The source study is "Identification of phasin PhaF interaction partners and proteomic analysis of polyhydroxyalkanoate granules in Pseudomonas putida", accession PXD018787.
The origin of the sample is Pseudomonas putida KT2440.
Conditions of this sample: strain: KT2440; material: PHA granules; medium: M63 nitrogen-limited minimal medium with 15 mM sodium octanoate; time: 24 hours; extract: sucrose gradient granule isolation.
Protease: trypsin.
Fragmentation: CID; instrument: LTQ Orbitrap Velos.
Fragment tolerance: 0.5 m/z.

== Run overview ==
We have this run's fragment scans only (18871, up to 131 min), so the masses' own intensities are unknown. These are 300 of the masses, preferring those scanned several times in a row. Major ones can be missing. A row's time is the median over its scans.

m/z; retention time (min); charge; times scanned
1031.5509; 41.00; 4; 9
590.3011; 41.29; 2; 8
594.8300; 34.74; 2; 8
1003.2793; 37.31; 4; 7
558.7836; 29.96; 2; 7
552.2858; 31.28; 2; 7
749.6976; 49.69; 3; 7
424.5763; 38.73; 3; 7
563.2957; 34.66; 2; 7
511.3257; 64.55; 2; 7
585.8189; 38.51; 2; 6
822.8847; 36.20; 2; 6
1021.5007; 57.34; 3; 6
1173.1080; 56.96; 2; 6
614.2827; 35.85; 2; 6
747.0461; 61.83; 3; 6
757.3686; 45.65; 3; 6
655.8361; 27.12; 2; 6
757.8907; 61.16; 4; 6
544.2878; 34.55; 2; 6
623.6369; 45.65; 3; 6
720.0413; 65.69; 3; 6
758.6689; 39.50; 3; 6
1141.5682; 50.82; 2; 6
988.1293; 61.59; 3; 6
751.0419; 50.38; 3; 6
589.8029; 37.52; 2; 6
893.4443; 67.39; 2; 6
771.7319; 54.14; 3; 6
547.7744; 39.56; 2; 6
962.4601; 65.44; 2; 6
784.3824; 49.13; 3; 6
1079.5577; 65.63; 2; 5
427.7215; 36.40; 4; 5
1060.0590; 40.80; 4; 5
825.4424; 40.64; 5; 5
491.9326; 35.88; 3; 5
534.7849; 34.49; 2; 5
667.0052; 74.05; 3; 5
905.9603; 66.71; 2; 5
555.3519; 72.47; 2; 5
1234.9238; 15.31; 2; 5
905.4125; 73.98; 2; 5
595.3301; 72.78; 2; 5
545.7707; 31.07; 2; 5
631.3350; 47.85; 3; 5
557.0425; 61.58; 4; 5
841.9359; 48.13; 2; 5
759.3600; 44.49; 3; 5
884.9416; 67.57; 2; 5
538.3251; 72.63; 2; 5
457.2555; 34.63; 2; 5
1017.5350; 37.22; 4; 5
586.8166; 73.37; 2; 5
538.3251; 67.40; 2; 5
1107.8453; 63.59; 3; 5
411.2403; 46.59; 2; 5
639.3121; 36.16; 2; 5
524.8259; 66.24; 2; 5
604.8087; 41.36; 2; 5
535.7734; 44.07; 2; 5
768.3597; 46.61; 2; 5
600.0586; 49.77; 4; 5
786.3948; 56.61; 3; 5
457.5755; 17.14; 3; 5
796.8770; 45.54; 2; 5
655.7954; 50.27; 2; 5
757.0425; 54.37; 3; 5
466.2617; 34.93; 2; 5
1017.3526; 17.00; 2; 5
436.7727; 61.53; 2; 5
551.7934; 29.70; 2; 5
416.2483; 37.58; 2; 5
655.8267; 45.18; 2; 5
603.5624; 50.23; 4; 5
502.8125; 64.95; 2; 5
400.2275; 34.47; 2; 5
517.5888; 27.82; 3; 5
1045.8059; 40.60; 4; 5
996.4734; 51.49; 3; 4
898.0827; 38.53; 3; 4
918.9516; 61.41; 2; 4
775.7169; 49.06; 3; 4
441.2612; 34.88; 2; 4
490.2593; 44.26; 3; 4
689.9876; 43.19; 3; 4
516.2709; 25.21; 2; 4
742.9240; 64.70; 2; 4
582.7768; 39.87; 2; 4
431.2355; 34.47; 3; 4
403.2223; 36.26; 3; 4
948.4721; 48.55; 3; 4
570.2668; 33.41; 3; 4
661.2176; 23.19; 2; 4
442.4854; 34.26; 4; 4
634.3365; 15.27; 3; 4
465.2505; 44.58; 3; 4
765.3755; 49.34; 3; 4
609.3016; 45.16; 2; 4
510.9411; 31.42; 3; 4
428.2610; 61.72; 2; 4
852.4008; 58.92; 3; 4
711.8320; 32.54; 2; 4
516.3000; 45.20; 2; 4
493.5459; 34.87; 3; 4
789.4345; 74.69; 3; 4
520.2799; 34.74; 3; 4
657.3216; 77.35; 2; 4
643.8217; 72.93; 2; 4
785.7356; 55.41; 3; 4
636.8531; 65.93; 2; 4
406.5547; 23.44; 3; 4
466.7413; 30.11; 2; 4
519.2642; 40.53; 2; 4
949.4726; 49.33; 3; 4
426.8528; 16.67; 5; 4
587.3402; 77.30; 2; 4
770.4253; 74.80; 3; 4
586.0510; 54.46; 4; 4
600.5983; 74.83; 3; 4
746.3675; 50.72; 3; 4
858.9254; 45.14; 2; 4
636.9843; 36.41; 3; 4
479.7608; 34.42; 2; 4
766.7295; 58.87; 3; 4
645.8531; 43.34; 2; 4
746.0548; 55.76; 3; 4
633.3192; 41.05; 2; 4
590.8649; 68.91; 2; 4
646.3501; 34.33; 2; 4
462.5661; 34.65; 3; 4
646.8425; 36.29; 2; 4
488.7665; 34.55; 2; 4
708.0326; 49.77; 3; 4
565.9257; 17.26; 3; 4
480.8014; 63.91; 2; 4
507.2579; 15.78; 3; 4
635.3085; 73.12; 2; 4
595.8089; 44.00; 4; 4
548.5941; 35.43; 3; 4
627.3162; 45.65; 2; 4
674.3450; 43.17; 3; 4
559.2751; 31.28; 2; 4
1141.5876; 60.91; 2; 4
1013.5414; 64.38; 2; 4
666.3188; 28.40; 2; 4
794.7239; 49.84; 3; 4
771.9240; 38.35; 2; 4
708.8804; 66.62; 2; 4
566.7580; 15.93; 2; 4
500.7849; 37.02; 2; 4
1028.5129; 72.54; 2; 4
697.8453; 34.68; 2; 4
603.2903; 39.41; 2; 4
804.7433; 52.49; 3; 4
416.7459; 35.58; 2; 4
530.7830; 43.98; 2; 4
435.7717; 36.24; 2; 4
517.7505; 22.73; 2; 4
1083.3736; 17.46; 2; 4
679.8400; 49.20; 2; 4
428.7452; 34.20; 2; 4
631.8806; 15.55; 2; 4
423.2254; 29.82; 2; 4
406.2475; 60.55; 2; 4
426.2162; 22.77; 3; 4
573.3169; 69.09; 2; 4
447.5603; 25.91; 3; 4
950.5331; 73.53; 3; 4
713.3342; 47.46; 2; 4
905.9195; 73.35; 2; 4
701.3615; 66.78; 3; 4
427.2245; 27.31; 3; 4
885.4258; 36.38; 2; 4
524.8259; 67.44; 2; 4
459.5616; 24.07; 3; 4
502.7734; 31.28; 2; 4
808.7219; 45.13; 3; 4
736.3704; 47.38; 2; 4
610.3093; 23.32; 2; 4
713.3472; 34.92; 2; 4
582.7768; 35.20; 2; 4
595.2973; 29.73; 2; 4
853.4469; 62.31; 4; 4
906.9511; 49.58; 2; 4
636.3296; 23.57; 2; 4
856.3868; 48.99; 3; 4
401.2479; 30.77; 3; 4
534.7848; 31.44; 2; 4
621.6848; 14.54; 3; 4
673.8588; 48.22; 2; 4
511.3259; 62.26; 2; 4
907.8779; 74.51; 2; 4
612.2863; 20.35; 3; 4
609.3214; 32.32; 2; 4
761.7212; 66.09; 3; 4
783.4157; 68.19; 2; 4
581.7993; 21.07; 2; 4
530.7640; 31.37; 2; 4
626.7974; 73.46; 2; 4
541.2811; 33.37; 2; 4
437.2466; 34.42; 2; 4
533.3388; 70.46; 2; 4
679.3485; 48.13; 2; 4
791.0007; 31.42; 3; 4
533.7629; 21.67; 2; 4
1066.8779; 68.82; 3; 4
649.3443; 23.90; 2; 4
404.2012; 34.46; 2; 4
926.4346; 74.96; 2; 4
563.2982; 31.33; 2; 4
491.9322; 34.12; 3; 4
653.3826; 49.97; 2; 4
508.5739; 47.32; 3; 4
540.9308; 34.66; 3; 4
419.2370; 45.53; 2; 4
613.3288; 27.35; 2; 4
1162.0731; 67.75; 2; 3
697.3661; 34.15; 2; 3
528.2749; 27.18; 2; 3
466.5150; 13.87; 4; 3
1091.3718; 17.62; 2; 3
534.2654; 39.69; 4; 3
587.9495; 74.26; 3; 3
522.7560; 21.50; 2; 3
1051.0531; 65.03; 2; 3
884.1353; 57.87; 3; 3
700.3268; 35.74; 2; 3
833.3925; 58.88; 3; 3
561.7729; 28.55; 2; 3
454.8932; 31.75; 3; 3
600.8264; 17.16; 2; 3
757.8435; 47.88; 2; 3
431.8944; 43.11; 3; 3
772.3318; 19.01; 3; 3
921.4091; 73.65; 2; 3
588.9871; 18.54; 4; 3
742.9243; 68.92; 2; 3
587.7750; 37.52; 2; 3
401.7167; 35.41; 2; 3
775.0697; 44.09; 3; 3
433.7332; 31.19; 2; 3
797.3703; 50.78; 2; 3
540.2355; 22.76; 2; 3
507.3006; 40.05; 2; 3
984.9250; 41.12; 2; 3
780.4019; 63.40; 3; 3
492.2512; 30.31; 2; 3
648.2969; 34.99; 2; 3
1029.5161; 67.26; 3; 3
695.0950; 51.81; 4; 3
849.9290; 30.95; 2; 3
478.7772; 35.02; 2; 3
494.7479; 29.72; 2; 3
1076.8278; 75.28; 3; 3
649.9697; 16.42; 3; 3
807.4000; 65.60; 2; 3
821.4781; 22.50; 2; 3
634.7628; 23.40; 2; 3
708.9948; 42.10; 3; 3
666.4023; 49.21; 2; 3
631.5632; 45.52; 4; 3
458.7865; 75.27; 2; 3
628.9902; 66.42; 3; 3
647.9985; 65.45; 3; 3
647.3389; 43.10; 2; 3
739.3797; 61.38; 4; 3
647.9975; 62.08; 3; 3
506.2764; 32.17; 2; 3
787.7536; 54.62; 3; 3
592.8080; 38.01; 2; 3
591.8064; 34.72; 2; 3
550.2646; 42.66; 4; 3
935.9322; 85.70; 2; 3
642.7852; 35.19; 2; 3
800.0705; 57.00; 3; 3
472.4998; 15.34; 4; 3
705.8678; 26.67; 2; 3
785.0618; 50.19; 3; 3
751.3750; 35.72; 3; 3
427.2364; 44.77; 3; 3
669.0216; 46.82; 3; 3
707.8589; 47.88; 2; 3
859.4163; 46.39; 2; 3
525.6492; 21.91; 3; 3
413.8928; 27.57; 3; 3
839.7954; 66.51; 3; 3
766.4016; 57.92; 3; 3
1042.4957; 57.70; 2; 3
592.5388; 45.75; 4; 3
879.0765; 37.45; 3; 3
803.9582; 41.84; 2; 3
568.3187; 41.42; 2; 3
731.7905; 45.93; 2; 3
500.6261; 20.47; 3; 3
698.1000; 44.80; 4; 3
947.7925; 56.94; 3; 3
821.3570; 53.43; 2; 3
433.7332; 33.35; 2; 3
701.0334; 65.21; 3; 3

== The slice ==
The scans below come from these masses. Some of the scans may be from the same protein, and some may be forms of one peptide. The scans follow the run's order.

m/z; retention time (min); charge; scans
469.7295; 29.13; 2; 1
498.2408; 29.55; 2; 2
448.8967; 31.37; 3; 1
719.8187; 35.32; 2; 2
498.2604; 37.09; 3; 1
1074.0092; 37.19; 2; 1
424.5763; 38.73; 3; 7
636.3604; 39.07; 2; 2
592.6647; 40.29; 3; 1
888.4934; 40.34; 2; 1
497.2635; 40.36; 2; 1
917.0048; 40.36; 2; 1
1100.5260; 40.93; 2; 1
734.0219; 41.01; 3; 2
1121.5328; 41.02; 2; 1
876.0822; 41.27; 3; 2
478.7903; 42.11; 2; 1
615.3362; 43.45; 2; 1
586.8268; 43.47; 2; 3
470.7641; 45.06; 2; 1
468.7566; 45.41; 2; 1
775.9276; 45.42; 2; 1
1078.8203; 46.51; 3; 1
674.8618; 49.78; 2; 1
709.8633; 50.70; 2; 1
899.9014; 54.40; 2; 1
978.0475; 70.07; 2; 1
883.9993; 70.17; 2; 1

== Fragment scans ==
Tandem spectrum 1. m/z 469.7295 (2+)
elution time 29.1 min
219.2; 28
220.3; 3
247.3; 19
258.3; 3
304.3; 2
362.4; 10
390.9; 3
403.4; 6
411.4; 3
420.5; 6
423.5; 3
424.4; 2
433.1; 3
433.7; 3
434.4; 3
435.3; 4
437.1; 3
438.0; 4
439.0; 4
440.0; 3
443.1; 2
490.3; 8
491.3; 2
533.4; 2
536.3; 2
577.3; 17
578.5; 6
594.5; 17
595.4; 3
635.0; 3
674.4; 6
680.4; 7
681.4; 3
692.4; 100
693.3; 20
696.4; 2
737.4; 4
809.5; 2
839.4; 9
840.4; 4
Hits:
1) VFDSSVER [confident, 99%]
Peaks accounted for: 219.2 a_2, 247.3 b_2, 304.3 y_2, 362.4 b_3, 403.4 y_3, 490.3 y_4, 491.3 y_4 iso1, 536.3 b_5, 577.3 y_5, 578.5 y_5 iso1, 674.4 y_6-H2O, 692.4 y_6, 693.3 y_6 iso1, 839.4 y_7, 840.4 y_7 iso1

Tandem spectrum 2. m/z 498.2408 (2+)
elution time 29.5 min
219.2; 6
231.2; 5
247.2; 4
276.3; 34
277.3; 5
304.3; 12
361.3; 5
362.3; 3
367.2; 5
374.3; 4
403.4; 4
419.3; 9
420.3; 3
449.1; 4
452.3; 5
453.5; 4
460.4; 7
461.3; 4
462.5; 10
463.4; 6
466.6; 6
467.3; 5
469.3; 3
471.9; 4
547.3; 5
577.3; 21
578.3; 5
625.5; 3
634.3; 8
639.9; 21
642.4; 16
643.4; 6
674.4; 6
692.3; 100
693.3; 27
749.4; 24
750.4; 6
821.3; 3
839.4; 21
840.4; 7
Hits:
1) (+57.02)-VFDSSVER [unlikely, 25%]
2) VFDSSVE(+57.02)R [unlikely, 5%]
3) VFD(+57.02)SSVER [unlikely, 5%]
Too few site-determining ions to place the modification firmly.
Peaks accounted for (first sequence): 276.3 a_2, 304.3 b_2 or y_2, 403.4 y_3, 419.3 b_3, 577.3 y_5, 578.3 y_5 iso1, 692.3 y_6, 693.3 y_6 iso1, 839.4 y_7, 840.4 y_7 iso1

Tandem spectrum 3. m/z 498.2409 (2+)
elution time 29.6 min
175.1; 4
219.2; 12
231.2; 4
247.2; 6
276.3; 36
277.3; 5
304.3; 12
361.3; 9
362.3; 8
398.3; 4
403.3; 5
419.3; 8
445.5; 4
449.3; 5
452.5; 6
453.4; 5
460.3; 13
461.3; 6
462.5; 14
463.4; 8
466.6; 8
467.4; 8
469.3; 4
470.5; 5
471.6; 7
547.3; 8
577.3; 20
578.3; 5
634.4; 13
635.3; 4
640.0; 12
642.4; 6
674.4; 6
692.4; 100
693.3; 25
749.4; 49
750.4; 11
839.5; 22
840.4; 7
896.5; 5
Relative to scan 1, the neutral mass is about 57.02 Da heavier. Recurring here: scan 1's b_2. Moved by the same mass: scan 1's y_2 to 361.3, y_3 to 460.3, y_4 to 547.3, y_5 to 634.4, y_6 to 749.4.
Hits:
1) VFDSSVE(+57.02)R [likely, 65%]
Peaks accounted for: 175.1 y_1, 219.2 a_2, 247.2 b_2, 361.3 y_2, 449.3 b_4, 460.3 y_3, 547.3 y_4, 634.4 y_5, 635.3 b_6, 749.4 y_6, 750.4 y_6 iso1, 896.5 y_7

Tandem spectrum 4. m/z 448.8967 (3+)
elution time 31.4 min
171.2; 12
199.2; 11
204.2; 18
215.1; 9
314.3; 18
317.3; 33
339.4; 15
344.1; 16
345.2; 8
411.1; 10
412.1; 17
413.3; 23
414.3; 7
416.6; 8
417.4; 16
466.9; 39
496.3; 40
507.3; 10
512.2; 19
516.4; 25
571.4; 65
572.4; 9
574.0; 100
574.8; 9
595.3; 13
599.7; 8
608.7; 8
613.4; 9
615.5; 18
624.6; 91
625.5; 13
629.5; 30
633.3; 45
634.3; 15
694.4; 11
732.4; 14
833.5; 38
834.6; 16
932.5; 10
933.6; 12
Hits:
1) PTDVVTVHYEGK [confident, 99%]
Peaks accounted for: 171.2 a_2, 199.2 b_2, 204.2 y_2, 314.3 b_3, 317.3 y_5 2+, 413.3 b_4, 414.3 b_4 iso1, 417.4 y_7 2+, 466.9 y_8 2+, 496.3 y_4, 512.2 b_5, 516.4 y_9 2+, 571.4 b_10 2+, 574.0 y_10 2+, 599.7 b_11 2+, 613.4 b_6, 615.5 y_11-H2O 2+ or y_5-H2O, 624.6 y_11 2+, 633.3 y_5, 634.3 y_5 iso1, 694.4 b_7-H2O, 732.4 y_6, 833.5 y_7, 834.6 y_7 iso1, 932.5 y_8

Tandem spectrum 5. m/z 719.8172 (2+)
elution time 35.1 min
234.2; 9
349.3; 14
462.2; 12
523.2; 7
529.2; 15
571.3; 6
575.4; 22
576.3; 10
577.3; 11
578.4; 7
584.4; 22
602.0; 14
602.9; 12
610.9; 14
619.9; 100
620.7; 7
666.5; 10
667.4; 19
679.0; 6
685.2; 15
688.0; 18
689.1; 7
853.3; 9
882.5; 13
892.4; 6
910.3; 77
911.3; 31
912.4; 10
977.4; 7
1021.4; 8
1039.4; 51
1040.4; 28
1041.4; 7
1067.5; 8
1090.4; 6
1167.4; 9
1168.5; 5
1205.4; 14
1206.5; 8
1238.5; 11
Hits:
1) SLAQEGM(+15.99)EDLDSK [confident, 99%]
Peaks accounted for: 234.2 y_2, 349.3 y_3, 462.2 y_4, 529.2 b_5, 575.4 y_10-H2O 2+, 577.3 y_5, 584.4 y_10 2+, 610.9 y_11-H2O 2+, 619.9 y_11 2+, 667.4 y_12-H2O 2+, 853.3 y_7, 892.4 y_8-H2O, 910.3 y_8, 911.3 y_8 iso1, 977.4 b_9, 1021.4 y_9-H2O, 1039.4 y_9, 1040.4 y_9 iso1, 1090.4 b_10, 1167.4 y_10, 1168.5 y_10 iso1, 1205.4 b_11, 1206.5 b_11 iso1, 1238.5 y_11

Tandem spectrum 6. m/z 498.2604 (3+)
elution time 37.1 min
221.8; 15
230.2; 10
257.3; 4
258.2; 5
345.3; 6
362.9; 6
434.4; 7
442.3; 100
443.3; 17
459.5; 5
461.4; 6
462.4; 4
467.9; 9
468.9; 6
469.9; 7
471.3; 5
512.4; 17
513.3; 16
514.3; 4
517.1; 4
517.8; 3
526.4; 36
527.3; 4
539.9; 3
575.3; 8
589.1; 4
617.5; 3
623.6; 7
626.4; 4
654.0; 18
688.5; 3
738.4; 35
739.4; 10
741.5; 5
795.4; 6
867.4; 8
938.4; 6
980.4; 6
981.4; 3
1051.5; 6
Hits:
1) ADEVHTVDIAPAVR [confident, 99%]
Peaks accounted for: 221.8 y_4 2+, 345.3 y_3, 434.4 b_8 2+, 442.3 y_4, 443.3 y_4 iso1, 471.3 y_9 2+, 513.3 y_5, 514.3 y_5 iso1, 526.4 b_10 2+, 539.9 y_10 2+, 626.4 y_6, 654.0 y_12 2+, 741.5 y_7, 867.4 b_8, 980.4 b_9, 981.4 b_9 iso1, 1051.5 b_10

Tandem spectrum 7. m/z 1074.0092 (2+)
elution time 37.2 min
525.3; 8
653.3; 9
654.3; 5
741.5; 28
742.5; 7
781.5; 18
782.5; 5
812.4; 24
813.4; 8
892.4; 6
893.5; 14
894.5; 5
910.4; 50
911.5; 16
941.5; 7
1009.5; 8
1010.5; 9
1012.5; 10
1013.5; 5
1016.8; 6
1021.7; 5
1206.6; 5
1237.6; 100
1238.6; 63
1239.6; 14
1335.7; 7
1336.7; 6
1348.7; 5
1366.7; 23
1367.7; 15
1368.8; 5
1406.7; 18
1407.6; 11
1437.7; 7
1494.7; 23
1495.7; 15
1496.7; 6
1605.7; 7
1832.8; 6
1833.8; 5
Hits:
1) DPAQLQGAEPQAEAPEEAPAK [confident, 99%]
Peaks accounted for: 525.3 b_5, 653.3 b_6, 654.3 b_6 iso1, 741.5 y_7, 742.5 y_7 iso1, 781.5 b_8, 782.5 b_8 iso1, 812.4 y_8, 813.4 y_8 iso1, 892.4 b_9-H2O, 893.5 b_9-NH3, 894.5 b_9-NH3 iso1, 910.4 b_9, 911.5 b_9 iso1, 941.5 y_9, 1012.5 y_10, 1013.5 y_10 iso1, 1016.8 y_20 2+, 1206.6 b_12, 1237.6 y_12, 1238.6 y_12 iso1, 1335.7 b_13, 1336.7 b_13 iso1, 1348.7 y_13-H2O, 1366.7 y_13, 1367.7 y_13 iso1, 1406.7 b_14, 1407.6 b_14 iso1, 1437.7 y_14, 1494.7 y_15, 1495.7 y_15 iso1, 1605.7 y_16-NH3, 1832.8 b_18, 1833.8 b_18 iso1

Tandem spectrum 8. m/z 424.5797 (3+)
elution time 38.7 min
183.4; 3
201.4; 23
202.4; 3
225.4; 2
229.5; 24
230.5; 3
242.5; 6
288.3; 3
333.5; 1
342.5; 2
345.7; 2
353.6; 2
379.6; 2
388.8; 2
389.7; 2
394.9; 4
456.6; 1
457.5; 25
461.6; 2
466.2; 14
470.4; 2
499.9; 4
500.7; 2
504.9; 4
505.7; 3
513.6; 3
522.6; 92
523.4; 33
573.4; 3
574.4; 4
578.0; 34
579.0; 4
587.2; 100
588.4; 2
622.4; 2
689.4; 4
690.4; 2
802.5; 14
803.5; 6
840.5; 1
Hits:
1) IDLKDLLQGEK [possible, 60%]
Peaks accounted for: 201.4 a_2, 229.5 b_2, 466.2 y_8 2+, 522.6 y_9 2+, 574.4 y_5, 802.5 y_7, 803.5 y_7 iso1

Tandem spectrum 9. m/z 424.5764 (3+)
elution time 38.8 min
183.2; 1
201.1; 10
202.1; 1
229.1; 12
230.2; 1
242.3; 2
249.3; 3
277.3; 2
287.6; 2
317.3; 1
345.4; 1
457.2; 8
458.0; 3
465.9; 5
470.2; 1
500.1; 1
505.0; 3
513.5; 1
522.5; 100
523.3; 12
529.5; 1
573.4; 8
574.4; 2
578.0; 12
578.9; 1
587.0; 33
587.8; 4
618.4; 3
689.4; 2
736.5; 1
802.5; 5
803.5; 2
Hits:
1) IDLKDLLQGEK [probable, 90%]
Peaks accounted for: 201.1 a_2, 229.1 b_2, 457.2 y_8-H2O 2+ or y_8-NH3 2+, 465.9 y_8 2+, 522.5 y_9 2+, 802.5 y_7, 803.5 y_7 iso1

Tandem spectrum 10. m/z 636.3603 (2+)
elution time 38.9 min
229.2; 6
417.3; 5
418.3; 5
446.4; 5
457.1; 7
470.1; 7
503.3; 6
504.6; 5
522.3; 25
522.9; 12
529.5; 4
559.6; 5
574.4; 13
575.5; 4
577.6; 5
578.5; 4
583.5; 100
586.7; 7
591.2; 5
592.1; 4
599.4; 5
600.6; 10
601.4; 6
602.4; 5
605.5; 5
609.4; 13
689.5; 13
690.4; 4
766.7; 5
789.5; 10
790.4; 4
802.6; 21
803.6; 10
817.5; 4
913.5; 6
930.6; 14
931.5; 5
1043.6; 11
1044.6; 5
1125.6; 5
Same neutral mass as scan 9, in a different charge state and at about the same time. The peaks in common include scan 9's b_2, y_7 and y_9 2+.
Hits:
1) IDLKDLLQGEK [confident, 98%]
Peaks accounted for: 229.2 b_2, 522.3 y_9 2+, 574.4 y_5, 575.5 y_5 iso1, 802.6 y_7, 803.6 y_7 iso1, 913.5 y_8-NH3, 930.6 y_8, 931.5 y_8 iso1, 1043.6 y_9, 1044.6 y_9 iso1, 1125.6 b_10

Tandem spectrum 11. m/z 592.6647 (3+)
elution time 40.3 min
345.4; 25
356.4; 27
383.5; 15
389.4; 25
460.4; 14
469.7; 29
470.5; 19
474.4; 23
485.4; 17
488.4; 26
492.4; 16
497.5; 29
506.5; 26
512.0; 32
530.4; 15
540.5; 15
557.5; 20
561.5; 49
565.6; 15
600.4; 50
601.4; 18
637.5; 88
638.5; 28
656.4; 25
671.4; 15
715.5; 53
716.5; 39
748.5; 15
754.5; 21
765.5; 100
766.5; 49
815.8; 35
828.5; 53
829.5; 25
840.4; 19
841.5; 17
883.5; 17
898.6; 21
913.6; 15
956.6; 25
Hits:
1) KPGVVTTASGLQYEVVK [confident, 99%]
Peaks accounted for: 345.4 y_3, 383.5 y_6 2+, 474.4 y_4, 497.5 b_11-H2O 2+, 506.5 b_11 2+, 512.0 y_9 2+, 561.5 b_12-H2O 2+, 637.5 y_5, 638.5 y_5 iso1, 748.5 y_6-NH3, 754.5 b_8, 765.5 y_6, 766.5 y_6 iso1, 815.8 b_16 2+, 898.6 b_10

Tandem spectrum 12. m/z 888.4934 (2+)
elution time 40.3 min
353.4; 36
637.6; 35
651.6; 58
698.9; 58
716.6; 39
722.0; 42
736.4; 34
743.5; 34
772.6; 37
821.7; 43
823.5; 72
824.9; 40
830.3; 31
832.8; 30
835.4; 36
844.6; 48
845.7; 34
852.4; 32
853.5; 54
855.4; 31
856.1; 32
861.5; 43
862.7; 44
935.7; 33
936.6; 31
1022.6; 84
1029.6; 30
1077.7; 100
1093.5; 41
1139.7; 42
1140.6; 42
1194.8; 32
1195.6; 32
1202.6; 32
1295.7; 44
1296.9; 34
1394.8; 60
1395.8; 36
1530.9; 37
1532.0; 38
Hits:
1) KPGVVTTASGLQYEVVK [confident, 99%]
Peaks accounted for: 716.6 b_14 2+, 736.4 b_8-H2O, 823.5 b_9-H2O, 935.7 y_8, 1022.6 y_9, 1093.5 y_10, 1139.7 b_12, 1194.8 y_11, 1295.7 y_12, 1394.8 y_13, 1395.8 y_13 iso1, 1530.9 b_15, 1532.0 b_15 iso1

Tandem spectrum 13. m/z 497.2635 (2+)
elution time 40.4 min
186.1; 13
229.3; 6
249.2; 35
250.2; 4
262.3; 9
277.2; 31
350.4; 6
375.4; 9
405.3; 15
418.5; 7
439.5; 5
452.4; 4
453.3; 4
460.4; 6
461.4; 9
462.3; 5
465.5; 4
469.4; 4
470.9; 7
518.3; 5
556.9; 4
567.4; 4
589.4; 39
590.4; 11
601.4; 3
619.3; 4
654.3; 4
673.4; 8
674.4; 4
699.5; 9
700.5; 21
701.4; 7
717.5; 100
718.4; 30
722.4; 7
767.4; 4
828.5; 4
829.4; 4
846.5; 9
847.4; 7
Hits:
1) FEQLTLDK [confident, 99%]
Peaks accounted for: 249.2 a_2, 262.3 y_2, 277.2 b_2, 375.4 y_3, 405.3 b_3, 518.3 b_4, 589.4 y_5, 590.4 y_5 iso1, 601.4 b_5-H2O, 619.3 b_5, 699.5 y_6-H2O, 700.5 y_6-NH3, 701.4 y_6-NH3 iso1, 717.5 y_6, 718.4 y_6 iso1, 828.5 y_7-H2O, 846.5 y_7, 847.4 b_7

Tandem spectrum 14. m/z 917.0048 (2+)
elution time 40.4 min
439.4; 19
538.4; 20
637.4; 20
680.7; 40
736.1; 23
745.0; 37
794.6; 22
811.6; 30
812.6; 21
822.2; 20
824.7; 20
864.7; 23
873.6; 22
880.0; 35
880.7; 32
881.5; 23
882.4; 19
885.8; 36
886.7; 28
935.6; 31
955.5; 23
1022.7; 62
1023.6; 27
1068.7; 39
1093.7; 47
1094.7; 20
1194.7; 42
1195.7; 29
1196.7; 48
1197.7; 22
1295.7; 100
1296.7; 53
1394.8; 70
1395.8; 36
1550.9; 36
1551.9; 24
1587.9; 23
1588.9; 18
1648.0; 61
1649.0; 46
Hits:
1) (+57.02)-KPGVVTTASGLQYEVVK [possible, 45%]
2) K(+57.02)PGVVTTASGLQYEVVK [possible, 45%]
Too few site-determining ions to place the modification firmly.
Peaks accounted for (first sequence): 439.4 b_4, 538.4 b_5, 637.4 y_5, 680.7 b_13 2+, 736.1 b_14-H2O 2+, 745.0 b_14 2+, 794.6 b_15 2+ or b_8-NH3, 811.6 b_8, 824.7 y_16 2+, 935.6 y_8, 955.5 b_10, 1022.7 y_9, 1023.6 y_9 iso1, 1068.7 b_11, 1093.7 y_10, 1094.7 y_10 iso1, 1194.7 y_11, 1195.7 y_11 iso1, 1196.7 b_12, 1197.7 b_12 iso1, 1295.7 y_12, 1296.7 y_12 iso1, 1394.8 y_13, 1395.8 y_13 iso1, 1550.9 y_15, 1551.9 y_15 iso1, 1587.9 b_15, 1588.9 b_15 iso1, 1648.0 y_16, 1649.0 y_16 iso1

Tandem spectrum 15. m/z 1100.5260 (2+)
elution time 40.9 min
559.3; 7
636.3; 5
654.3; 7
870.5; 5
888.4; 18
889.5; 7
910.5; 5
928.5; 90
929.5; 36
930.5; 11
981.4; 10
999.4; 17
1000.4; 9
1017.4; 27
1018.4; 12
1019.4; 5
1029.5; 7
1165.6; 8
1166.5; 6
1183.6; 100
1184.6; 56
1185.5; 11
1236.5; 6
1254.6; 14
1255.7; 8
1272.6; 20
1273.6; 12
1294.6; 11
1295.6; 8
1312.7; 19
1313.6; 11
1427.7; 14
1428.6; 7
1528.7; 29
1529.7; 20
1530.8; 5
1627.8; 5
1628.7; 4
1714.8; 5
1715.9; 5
Hits:
1) TPVSTSVTDEPGTPGNEGDLVK [probable, 90%]
Peaks accounted for: 654.3 b_7-H2O, 870.5 b_9-H2O, 888.4 b_9, 889.5 b_9 iso1, 910.5 y_9-H2O, 928.5 y_9, 929.5 y_9 iso1, 999.4 b_10-H2O, 1000.4 b_10-H2O iso1, 1017.4 b_10, 1018.4 b_10 iso1, 1029.5 y_10, 1165.6 y_12-H2O, 1183.6 y_12, 1184.6 y_12 iso1, 1254.6 b_13-H2O, 1255.7 b_13-H2O iso1, 1272.6 b_13, 1273.6 b_13 iso1, 1294.6 y_13-H2O, 1312.7 y_13, 1313.6 y_13 iso1, 1427.7 y_14, 1428.6 y_14 iso1, 1528.7 y_15, 1529.7 y_15 iso1, 1627.8 y_16, 1628.7 y_16 iso1, 1714.8 y_17, 1715.9 y_17 iso1

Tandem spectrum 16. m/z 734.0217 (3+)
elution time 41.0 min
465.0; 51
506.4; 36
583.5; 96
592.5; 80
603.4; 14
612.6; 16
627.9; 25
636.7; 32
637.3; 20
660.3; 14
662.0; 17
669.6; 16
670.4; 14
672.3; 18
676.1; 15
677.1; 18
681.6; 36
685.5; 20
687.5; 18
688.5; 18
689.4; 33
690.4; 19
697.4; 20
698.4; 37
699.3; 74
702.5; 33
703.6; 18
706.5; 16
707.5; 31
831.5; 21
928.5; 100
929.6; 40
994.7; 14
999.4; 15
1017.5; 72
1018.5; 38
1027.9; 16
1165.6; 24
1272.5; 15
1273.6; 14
The same neutral mass as scan 15, in a different charge state and at about the same time. Shared peaks include scan 15's b_10, b_13 and y_9.
Hits:
1) TPVSTSVTDEPGTPGNEGDLVK [possible, 60%]
Peaks accounted for: 465.0 y_9 2+, 592.5 y_12 2+, 627.9 b_13-H2O 2+, 636.7 b_13 2+, 660.3 y_6, 672.3 b_7, 685.5 b_14 2+, 831.5 y_8, 928.5 y_9, 929.6 y_9 iso1, 999.4 b_10-H2O, 1017.5 b_10, 1018.5 b_10 iso1, 1027.9 b_21 2+, 1272.5 b_13, 1273.6 b_13 iso1

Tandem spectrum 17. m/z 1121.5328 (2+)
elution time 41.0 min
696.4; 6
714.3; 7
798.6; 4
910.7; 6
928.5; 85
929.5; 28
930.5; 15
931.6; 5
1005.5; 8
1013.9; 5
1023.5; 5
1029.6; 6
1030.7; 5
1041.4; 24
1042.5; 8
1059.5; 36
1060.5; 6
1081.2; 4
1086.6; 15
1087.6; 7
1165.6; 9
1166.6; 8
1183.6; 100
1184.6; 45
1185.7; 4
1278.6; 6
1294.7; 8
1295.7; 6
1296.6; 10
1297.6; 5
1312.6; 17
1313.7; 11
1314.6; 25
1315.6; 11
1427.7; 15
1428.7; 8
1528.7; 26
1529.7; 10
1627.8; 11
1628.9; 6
Hits:
1) TPVSTEVTDEPGTPGNEGDIVK [probable, 90%]
Peaks accounted for: 696.4 b_7-H2O, 928.5 y_9, 929.5 y_9 iso1, 930.5 b_9, 931.6 b_9 iso1, 1029.6 y_10, 1030.7 y_10 iso1, 1041.4 b_10-H2O, 1059.5 b_10, 1060.5 b_10 iso1, 1086.6 y_11, 1087.6 y_11 iso1, 1165.6 y_12-H2O, 1183.6 y_12, 1184.6 y_12 iso1, 1294.7 y_13-H2O, 1296.6 b_13-H2O, 1312.6 y_13, 1313.7 y_13 iso1, 1314.6 b_13, 1315.6 b_13 iso1, 1427.7 y_14, 1428.7 y_14 iso1, 1528.7 y_15, 1529.7 y_15 iso1, 1627.8 y_16, 1628.9 y_16 iso1

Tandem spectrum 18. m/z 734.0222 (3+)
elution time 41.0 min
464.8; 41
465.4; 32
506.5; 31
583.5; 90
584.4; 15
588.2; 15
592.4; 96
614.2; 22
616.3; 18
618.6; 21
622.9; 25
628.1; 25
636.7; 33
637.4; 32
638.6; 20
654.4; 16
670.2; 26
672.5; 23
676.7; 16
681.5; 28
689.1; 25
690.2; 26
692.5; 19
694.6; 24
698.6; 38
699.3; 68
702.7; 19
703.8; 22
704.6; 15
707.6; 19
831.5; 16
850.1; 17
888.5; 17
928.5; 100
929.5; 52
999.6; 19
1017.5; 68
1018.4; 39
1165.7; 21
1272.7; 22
The same neutral mass as scan 15, in a different charge state and at about the same time. The peaks in common include that scan's b_9, b_10, b_13 and y_9.
Hits:
1) TPVSTSVTDEPGTPGNEGDLVK [possible, 60%]
Peaks accounted for: 464.8 y_9 2+, 592.4 y_12 2+, 628.1 b_13-H2O 2+, 636.7 b_13 2+, 654.4 b_7-H2O, 672.5 b_7, 831.5 y_8, 888.5 b_9, 928.5 y_9, 929.5 y_9 iso1, 999.6 b_10-H2O, 1017.5 b_10, 1018.4 b_10 iso1, 1165.7 y_12-H2O, 1272.7 b_13

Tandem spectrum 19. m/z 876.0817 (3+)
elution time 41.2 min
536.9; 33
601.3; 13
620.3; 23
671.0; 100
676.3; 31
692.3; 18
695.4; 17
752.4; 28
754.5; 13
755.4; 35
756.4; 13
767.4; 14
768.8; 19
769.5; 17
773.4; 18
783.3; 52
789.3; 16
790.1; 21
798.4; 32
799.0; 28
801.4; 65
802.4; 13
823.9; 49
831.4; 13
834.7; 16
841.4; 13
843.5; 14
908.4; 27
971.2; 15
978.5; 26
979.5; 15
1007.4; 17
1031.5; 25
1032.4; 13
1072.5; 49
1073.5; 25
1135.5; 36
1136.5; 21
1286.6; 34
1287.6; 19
Hits:
1) TPVSTTVTDEPGTPGNPGGSNEGDLVK [possible, 60%]
Peaks accounted for: 536.9 y_11 2+, 671.0 y_14 2+, 692.3 b_14 2+, 798.4 y_17 2+, 843.5 y_8-H2O, 971.2 y_20 2+, 1031.5 b_10, 1032.4 b_10 iso1, 1072.5 y_11, 1073.5 y_11 iso1, 1286.6 b_13, 1287.6 b_13 iso1

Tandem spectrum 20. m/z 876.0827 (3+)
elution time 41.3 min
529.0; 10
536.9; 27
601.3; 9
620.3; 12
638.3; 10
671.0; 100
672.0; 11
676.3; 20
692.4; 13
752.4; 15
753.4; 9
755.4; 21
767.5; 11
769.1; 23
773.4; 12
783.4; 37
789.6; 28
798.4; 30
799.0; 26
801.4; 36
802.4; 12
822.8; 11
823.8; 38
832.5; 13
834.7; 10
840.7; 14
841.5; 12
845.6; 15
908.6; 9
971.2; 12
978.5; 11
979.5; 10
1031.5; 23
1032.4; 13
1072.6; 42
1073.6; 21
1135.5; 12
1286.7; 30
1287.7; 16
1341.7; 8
Hits:
1) TPVSTTVTDEPGTPGNPGGSNEGDLVK [possible, 60%]
Peaks accounted for: 536.9 y_11 2+, 671.0 y_14 2+, 692.4 b_14 2+, 798.4 y_17 2+, 971.2 y_20 2+, 1031.5 b_10, 1032.4 b_10 iso1, 1072.6 y_11, 1073.6 y_11 iso1, 1286.7 b_13, 1287.7 b_13 iso1

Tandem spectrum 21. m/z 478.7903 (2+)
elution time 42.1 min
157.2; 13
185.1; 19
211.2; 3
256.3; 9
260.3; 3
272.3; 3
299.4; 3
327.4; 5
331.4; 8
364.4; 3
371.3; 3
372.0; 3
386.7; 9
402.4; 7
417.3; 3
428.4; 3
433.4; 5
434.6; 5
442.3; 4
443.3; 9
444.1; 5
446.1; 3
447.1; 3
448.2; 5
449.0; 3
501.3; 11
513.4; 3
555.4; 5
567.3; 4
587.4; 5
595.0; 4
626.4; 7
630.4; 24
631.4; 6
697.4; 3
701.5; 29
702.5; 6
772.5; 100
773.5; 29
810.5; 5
Hits:
1) ALAAEVAALK [confident, 99%]
Peaks accounted for: 157.2 a_2, 185.1 b_2, 256.3 b_3, 260.3 y_2, 327.4 b_4, 331.4 y_3, 386.7 y_8 2+, 402.4 y_4, 443.3 y_9 2+, 501.3 y_5, 555.4 b_6, 626.4 b_7, 630.4 y_6, 631.4 y_6 iso1, 697.4 b_8, 701.5 y_7, 702.5 y_7 iso1, 772.5 y_8, 773.5 y_8 iso1, 810.5 b_9

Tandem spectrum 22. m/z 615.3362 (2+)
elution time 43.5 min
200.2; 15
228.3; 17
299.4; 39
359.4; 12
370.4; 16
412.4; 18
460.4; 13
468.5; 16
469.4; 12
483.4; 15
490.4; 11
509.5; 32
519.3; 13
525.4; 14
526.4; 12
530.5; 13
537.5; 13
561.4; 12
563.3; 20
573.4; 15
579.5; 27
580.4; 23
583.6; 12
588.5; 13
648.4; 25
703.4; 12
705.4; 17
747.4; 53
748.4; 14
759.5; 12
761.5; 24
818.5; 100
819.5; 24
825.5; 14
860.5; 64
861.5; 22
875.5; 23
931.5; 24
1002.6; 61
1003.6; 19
Hits:
1) (+57.02)-AVALGIEDAVSK [possible, 55%]
Peaks accounted for: 200.2 a_2, 228.3 b_2, 299.4 b_3, 412.4 b_4, 519.3 y_5, 648.4 y_6, 761.5 y_7, 818.5 y_8, 819.5 y_8 iso1, 931.5 y_9, 1002.6 y_10, 1003.6 y_10 iso1

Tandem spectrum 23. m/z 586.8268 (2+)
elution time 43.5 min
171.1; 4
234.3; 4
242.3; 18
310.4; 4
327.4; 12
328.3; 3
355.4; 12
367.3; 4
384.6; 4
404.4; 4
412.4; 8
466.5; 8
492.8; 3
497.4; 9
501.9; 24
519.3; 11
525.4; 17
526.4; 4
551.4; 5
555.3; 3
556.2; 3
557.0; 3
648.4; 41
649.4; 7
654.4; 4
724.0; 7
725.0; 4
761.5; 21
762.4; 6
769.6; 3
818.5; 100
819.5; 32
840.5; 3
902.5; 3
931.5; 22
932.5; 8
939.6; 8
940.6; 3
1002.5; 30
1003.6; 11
Hits:
1) AVALGIEDAVSK [confident, 99%]
Peaks accounted for: 171.1 b_2, 234.3 y_2, 242.3 b_3, 327.4 a_4, 355.4 b_4, 404.4 y_4, 412.4 b_5, 466.5 y_9 2+, 492.8 y_10-H2O 2+, 497.4 a_6, 501.9 y_10 2+, 519.3 y_5, 525.4 b_6, 526.4 b_6 iso1, 551.4 y_11 2+, 648.4 y_6, 649.4 y_6 iso1, 654.4 b_7, 761.5 y_7, 762.4 y_7 iso1, 769.6 b_8, 818.5 y_8, 819.5 y_8 iso1, 840.5 b_9, 931.5 y_9, 932.5 y_9 iso1, 939.6 b_10, 940.6 b_10 iso1, 1002.5 y_10, 1003.6 y_10 iso1

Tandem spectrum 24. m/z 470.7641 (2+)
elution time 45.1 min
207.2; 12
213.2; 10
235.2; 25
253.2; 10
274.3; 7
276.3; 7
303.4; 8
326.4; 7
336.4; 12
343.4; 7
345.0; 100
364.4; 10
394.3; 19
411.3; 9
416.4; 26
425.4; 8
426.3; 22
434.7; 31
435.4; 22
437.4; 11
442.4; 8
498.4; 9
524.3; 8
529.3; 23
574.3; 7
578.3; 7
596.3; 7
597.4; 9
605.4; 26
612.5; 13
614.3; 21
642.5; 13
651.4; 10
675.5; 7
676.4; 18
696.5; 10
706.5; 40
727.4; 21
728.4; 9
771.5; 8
Hits:
1) AYTFIAVR [probable, 95%]
Peaks accounted for: 207.2 a_2, 235.2 b_2, 274.3 y_2, 303.4 y_5 2+, 345.0 y_6-H2O 2+, 435.4 y_7 2+, 578.3 b_5-H2O, 596.3 b_5, 605.4 y_5, 706.5 y_6

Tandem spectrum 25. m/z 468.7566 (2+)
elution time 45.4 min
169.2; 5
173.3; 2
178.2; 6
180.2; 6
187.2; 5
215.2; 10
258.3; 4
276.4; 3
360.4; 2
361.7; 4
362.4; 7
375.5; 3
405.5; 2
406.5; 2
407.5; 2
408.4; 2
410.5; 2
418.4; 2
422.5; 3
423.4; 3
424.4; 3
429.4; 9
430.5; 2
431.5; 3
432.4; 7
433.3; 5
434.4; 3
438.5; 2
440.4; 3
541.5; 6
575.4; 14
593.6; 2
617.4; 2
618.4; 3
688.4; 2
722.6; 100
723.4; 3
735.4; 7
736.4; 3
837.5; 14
Hits:
1) VDFLSVEK [possible, 50%]
Peaks accounted for: 187.2 a_2, 215.2 b_2, 258.3 y_2-H2O, 276.4 y_2, 362.4 b_3, 375.5 y_3, 575.4 y_5, 722.6 y_6, 837.5 y_7

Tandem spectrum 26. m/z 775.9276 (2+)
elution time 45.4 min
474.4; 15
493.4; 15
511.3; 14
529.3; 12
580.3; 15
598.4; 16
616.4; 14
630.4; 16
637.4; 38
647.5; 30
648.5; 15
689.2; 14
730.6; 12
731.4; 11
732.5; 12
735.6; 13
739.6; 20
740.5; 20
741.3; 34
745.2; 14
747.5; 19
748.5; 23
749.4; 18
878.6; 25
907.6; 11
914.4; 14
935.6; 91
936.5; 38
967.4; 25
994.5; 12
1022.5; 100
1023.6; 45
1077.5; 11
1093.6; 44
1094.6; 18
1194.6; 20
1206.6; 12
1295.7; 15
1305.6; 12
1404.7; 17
Against scan 12, this peptide measures about 225.13 Da lighter. Shared peaks include that scan's y_8, y_9, y_10, y_11 and y_12. Shifted by that mass: scan 12's b_12 to 914.4 (b_10 here), b_15 to 1305.6 (b_13 here).
Hits:
1) GVVTTASGLQYEVVK [probable, 90%]
Peaks accounted for: 474.4 y_4, 511.3 b_6-H2O, 529.3 b_6, 616.4 b_7, 637.4 y_5, 747.5 y_14 2+ or y_6-H2O, 748.5 y_6-NH3, 878.6 y_7, 914.4 b_10, 935.6 y_8, 936.5 y_8 iso1, 1022.5 y_9, 1023.6 y_9 iso1, 1077.5 b_11, 1093.6 y_10, 1094.6 y_10 iso1, 1194.6 y_11, 1206.6 b_12, 1295.7 y_12, 1305.6 b_13, 1404.7 b_14

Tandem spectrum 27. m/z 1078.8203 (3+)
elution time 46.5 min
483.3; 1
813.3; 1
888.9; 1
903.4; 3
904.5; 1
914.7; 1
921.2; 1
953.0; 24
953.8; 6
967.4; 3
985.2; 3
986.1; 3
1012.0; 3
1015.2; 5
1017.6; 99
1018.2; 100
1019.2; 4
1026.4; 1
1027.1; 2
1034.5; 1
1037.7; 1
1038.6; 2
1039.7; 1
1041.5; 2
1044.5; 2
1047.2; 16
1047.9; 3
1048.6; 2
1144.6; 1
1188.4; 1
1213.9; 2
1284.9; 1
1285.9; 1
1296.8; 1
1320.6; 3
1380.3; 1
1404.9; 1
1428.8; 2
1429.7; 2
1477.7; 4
Hits:
1) LAPPPPPEPEPEEDDDEQFDDLHAAAPAPK [possible, 50%]
Peaks accounted for: 953.0 y_26 3+, 985.2 y_27 3+, 1017.6 y_28 3+, 1047.9 y_19-H2O 2+

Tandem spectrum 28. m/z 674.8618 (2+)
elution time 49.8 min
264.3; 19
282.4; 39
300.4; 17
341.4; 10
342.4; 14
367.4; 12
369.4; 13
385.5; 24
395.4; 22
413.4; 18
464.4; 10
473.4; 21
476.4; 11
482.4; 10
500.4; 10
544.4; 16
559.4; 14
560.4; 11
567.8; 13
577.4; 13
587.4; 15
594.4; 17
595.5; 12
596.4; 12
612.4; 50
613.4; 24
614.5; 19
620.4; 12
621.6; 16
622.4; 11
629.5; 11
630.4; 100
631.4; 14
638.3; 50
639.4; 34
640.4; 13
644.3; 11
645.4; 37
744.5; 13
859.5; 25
Hits:
1) ITFQDVTAGQLR [probable, 90%]
Peaks accounted for: 473.4 y_4 or b_4-NH3, 544.4 y_5, 577.4 a_5, 587.4 b_5-H2O, 645.4 y_6, 744.5 y_7, 859.5 y_8

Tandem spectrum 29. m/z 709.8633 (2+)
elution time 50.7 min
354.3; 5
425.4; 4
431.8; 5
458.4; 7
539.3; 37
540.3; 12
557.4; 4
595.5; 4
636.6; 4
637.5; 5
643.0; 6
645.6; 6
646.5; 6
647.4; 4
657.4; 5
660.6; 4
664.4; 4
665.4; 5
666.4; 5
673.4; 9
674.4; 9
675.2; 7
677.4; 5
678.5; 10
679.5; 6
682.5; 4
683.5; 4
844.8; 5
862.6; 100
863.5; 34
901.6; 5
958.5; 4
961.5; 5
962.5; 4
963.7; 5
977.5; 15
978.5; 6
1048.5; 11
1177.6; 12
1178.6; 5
Hits:
1) QLEADPSGYLLGR [confident, 99%]
Peaks accounted for: 354.3 b_3-NH3, 425.4 b_4-NH3, 431.8 y_8 2+, 458.4 y_4, 539.3 b_5-H2O, 557.4 b_5, 678.5 y_6, 862.6 y_8, 863.5 y_8 iso1, 961.5 b_9, 962.5 b_9 iso1, 977.5 y_9, 978.5 y_9 iso1, 1048.5 y_10, 1177.6 y_11, 1178.6 y_11 iso1

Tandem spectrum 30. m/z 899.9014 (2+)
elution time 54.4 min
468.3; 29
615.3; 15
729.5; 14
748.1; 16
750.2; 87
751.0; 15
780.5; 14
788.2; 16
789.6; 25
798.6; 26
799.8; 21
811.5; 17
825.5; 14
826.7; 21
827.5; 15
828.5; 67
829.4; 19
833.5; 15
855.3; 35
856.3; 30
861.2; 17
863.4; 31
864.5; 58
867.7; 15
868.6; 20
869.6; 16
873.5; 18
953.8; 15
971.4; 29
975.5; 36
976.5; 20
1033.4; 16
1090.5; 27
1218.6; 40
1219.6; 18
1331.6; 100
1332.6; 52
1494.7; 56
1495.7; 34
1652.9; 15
Hits:
1) THFNDGGVFDQIYTGQ [confident, 99%]
Peaks accounted for: 468.3 y_4, 615.3 b_5, 729.5 b_7, 748.1 b_13 2+, 798.6 b_14 2+, 828.5 b_8, 829.4 b_8 iso1, 971.4 y_8, 975.5 b_9, 976.5 b_9 iso1, 1090.5 b_10, 1218.6 b_11, 1219.6 b_11 iso1, 1331.6 b_12, 1332.6 b_12 iso1, 1494.7 b_13, 1495.7 b_13 iso1, 1652.9 b_15

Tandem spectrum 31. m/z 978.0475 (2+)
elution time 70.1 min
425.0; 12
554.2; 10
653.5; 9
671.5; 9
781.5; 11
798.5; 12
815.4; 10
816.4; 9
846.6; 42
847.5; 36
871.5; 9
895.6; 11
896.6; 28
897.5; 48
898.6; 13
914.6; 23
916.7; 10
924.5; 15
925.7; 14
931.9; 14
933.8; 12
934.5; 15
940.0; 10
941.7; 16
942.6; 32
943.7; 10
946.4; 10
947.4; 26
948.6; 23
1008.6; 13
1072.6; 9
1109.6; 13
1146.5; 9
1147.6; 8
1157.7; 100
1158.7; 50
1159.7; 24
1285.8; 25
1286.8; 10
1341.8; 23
Hits:
1) QTLLDVQPLTPNLFSLR [probable, 90%]
Peaks accounted for: 554.2 b_5-NH3, 653.5 b_6-NH3, 781.5 b_7-NH3, 798.5 b_7, 846.6 y_7, 895.6 b_8, 947.4 y_8, 1008.6 b_9, 1109.6 b_10, 1157.7 y_10, 1158.7 y_10 iso1, 1285.8 y_11, 1286.8 y_11 iso1

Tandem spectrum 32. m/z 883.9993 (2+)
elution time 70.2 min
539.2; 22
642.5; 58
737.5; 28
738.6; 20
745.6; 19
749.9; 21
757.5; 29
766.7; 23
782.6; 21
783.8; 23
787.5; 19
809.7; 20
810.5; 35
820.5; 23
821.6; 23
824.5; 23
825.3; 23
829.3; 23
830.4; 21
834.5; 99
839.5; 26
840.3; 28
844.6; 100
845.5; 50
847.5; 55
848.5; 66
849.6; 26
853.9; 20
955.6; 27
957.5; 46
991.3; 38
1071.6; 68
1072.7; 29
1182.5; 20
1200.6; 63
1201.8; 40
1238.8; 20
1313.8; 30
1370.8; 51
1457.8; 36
Hits:
1) VPLSGLENLSDLAVALR [confident, 99%]
Peaks accounted for: 642.5 y_6, 757.5 y_7, 810.5 b_8, 834.5 y_16 2+, 844.6 y_8, 845.5 y_8 iso1, 957.5 y_9, 1071.6 y_10, 1072.7 y_10 iso1, 1200.6 y_11, 1201.8 y_11 iso1, 1313.8 y_12, 1370.8 y_13, 1457.8 y_14

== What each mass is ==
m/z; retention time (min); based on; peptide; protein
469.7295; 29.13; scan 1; VFDSSVER; fklB-II
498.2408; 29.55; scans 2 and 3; VFDSSVE(+57.02)R (uncertain); fklB-II, if the peptide is right
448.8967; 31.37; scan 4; PTDVVTVHYEGK; fklB-II
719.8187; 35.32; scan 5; SLAQEGM(+15.99)EDLDSK; fklB-II
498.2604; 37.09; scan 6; ADEVHTVDIAPAVR; nadE
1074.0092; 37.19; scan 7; DPAQLQGAEPQAEAPEEAPAK; fklB-II
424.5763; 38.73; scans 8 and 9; IDLKDLLQGEK; Surface adhesion protein (Q88RG2)
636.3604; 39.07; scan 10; IDLKDLLQGEK; Surface adhesion protein (Q88RG2)
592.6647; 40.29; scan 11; KPGVVTTASGLQYEVVK; fklB-II
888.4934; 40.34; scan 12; KPGVVTTASGLQYEVVK; fklB-II
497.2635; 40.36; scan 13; FEQLTLDK; Surface adhesion protein (Q88RG2)
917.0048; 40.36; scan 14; (+57.02)-KPGVVTTASGLQYEVVK (site uncertain); fklB-II
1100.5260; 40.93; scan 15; TPVSTSVTDEPGTPGNEGDLVK; Surface adhesion protein (Q88RG2)
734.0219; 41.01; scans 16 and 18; TPVSTSVTDEPGTPGNEGDLVK (uncertain); Surface adhesion protein (Q88RG2), if the peptide is right
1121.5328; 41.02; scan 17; TPVSTEVTDEPGTPGNEGDIVK; Surface adhesion protein (Q88RG2)
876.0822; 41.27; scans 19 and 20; TPVSTTVTDEPGTPGNPGGSNEGDLVK (uncertain); Surface adhesion protein (Q88RG2), if the peptide is right
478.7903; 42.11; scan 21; ALAAEVAALK; nadE
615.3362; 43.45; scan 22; (+57.02)-AVALGIEDAVSK (uncertain); fklB-II, if the peptide is right
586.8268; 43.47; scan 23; AVALGIEDAVSK; fklB-II
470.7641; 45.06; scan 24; AYTFIAVR; nadE
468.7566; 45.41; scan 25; VDFLSVEK (uncertain); sbp-I, if the peptide is right
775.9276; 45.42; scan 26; GVVTTASGLQYEVVK; fklB-II
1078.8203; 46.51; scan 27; LAPPPPPEPEPEEDDDEQFDDLHAAAPAPK (only a guess); Histidine kinase (Q88DB7), if the peptide is right
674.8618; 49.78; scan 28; ITFQDVTAGQLR; Histidine kinase (Q88DB7)
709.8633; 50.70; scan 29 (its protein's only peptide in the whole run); QLEADPSGYLLGR; Mce/MlaD domain-containing protein (Q88RI9) (rests on one peptide)
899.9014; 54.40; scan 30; THFNDGGVFDQIYTGQ; sbp-I
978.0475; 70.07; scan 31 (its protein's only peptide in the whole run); QTLLDVQPLTPNLFSLR; fpr-II (rests on one peptide)
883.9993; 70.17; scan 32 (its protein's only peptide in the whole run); VPLSGLENLSDLAVALR; bioD (rests on one peptide)

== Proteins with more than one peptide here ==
- Scans 1, 4, 5, 7, 11, 12, 14, 23 and 26: 7 peptides of Peptidyl-prolyl cis-trans isomerase (fklB-II, Q88M60). These scans cover residues 47-71, 117-133, 142-153, 159-166 and 230-250 of its 250 residues. Scans 2, 3 and 22 may belong here too.
- Scans 6, 21 and 24: 3 peptides of NH(3)-dependent NAD(+) synthetase (nadE, Q88DF6). These scans cover residues 79-86 and 107-130 of its 275 residues.
- Scans 9, 10, 13, 15 and 17: 4 peptides of Surface adhesion protein (PP_0168, Q88RG2). These scans cover residues 1377-1398, 2903-2932 and 8602-8612 of its 8682 residues. Scans 8, 16, 18, 19 and 20 may belong here too.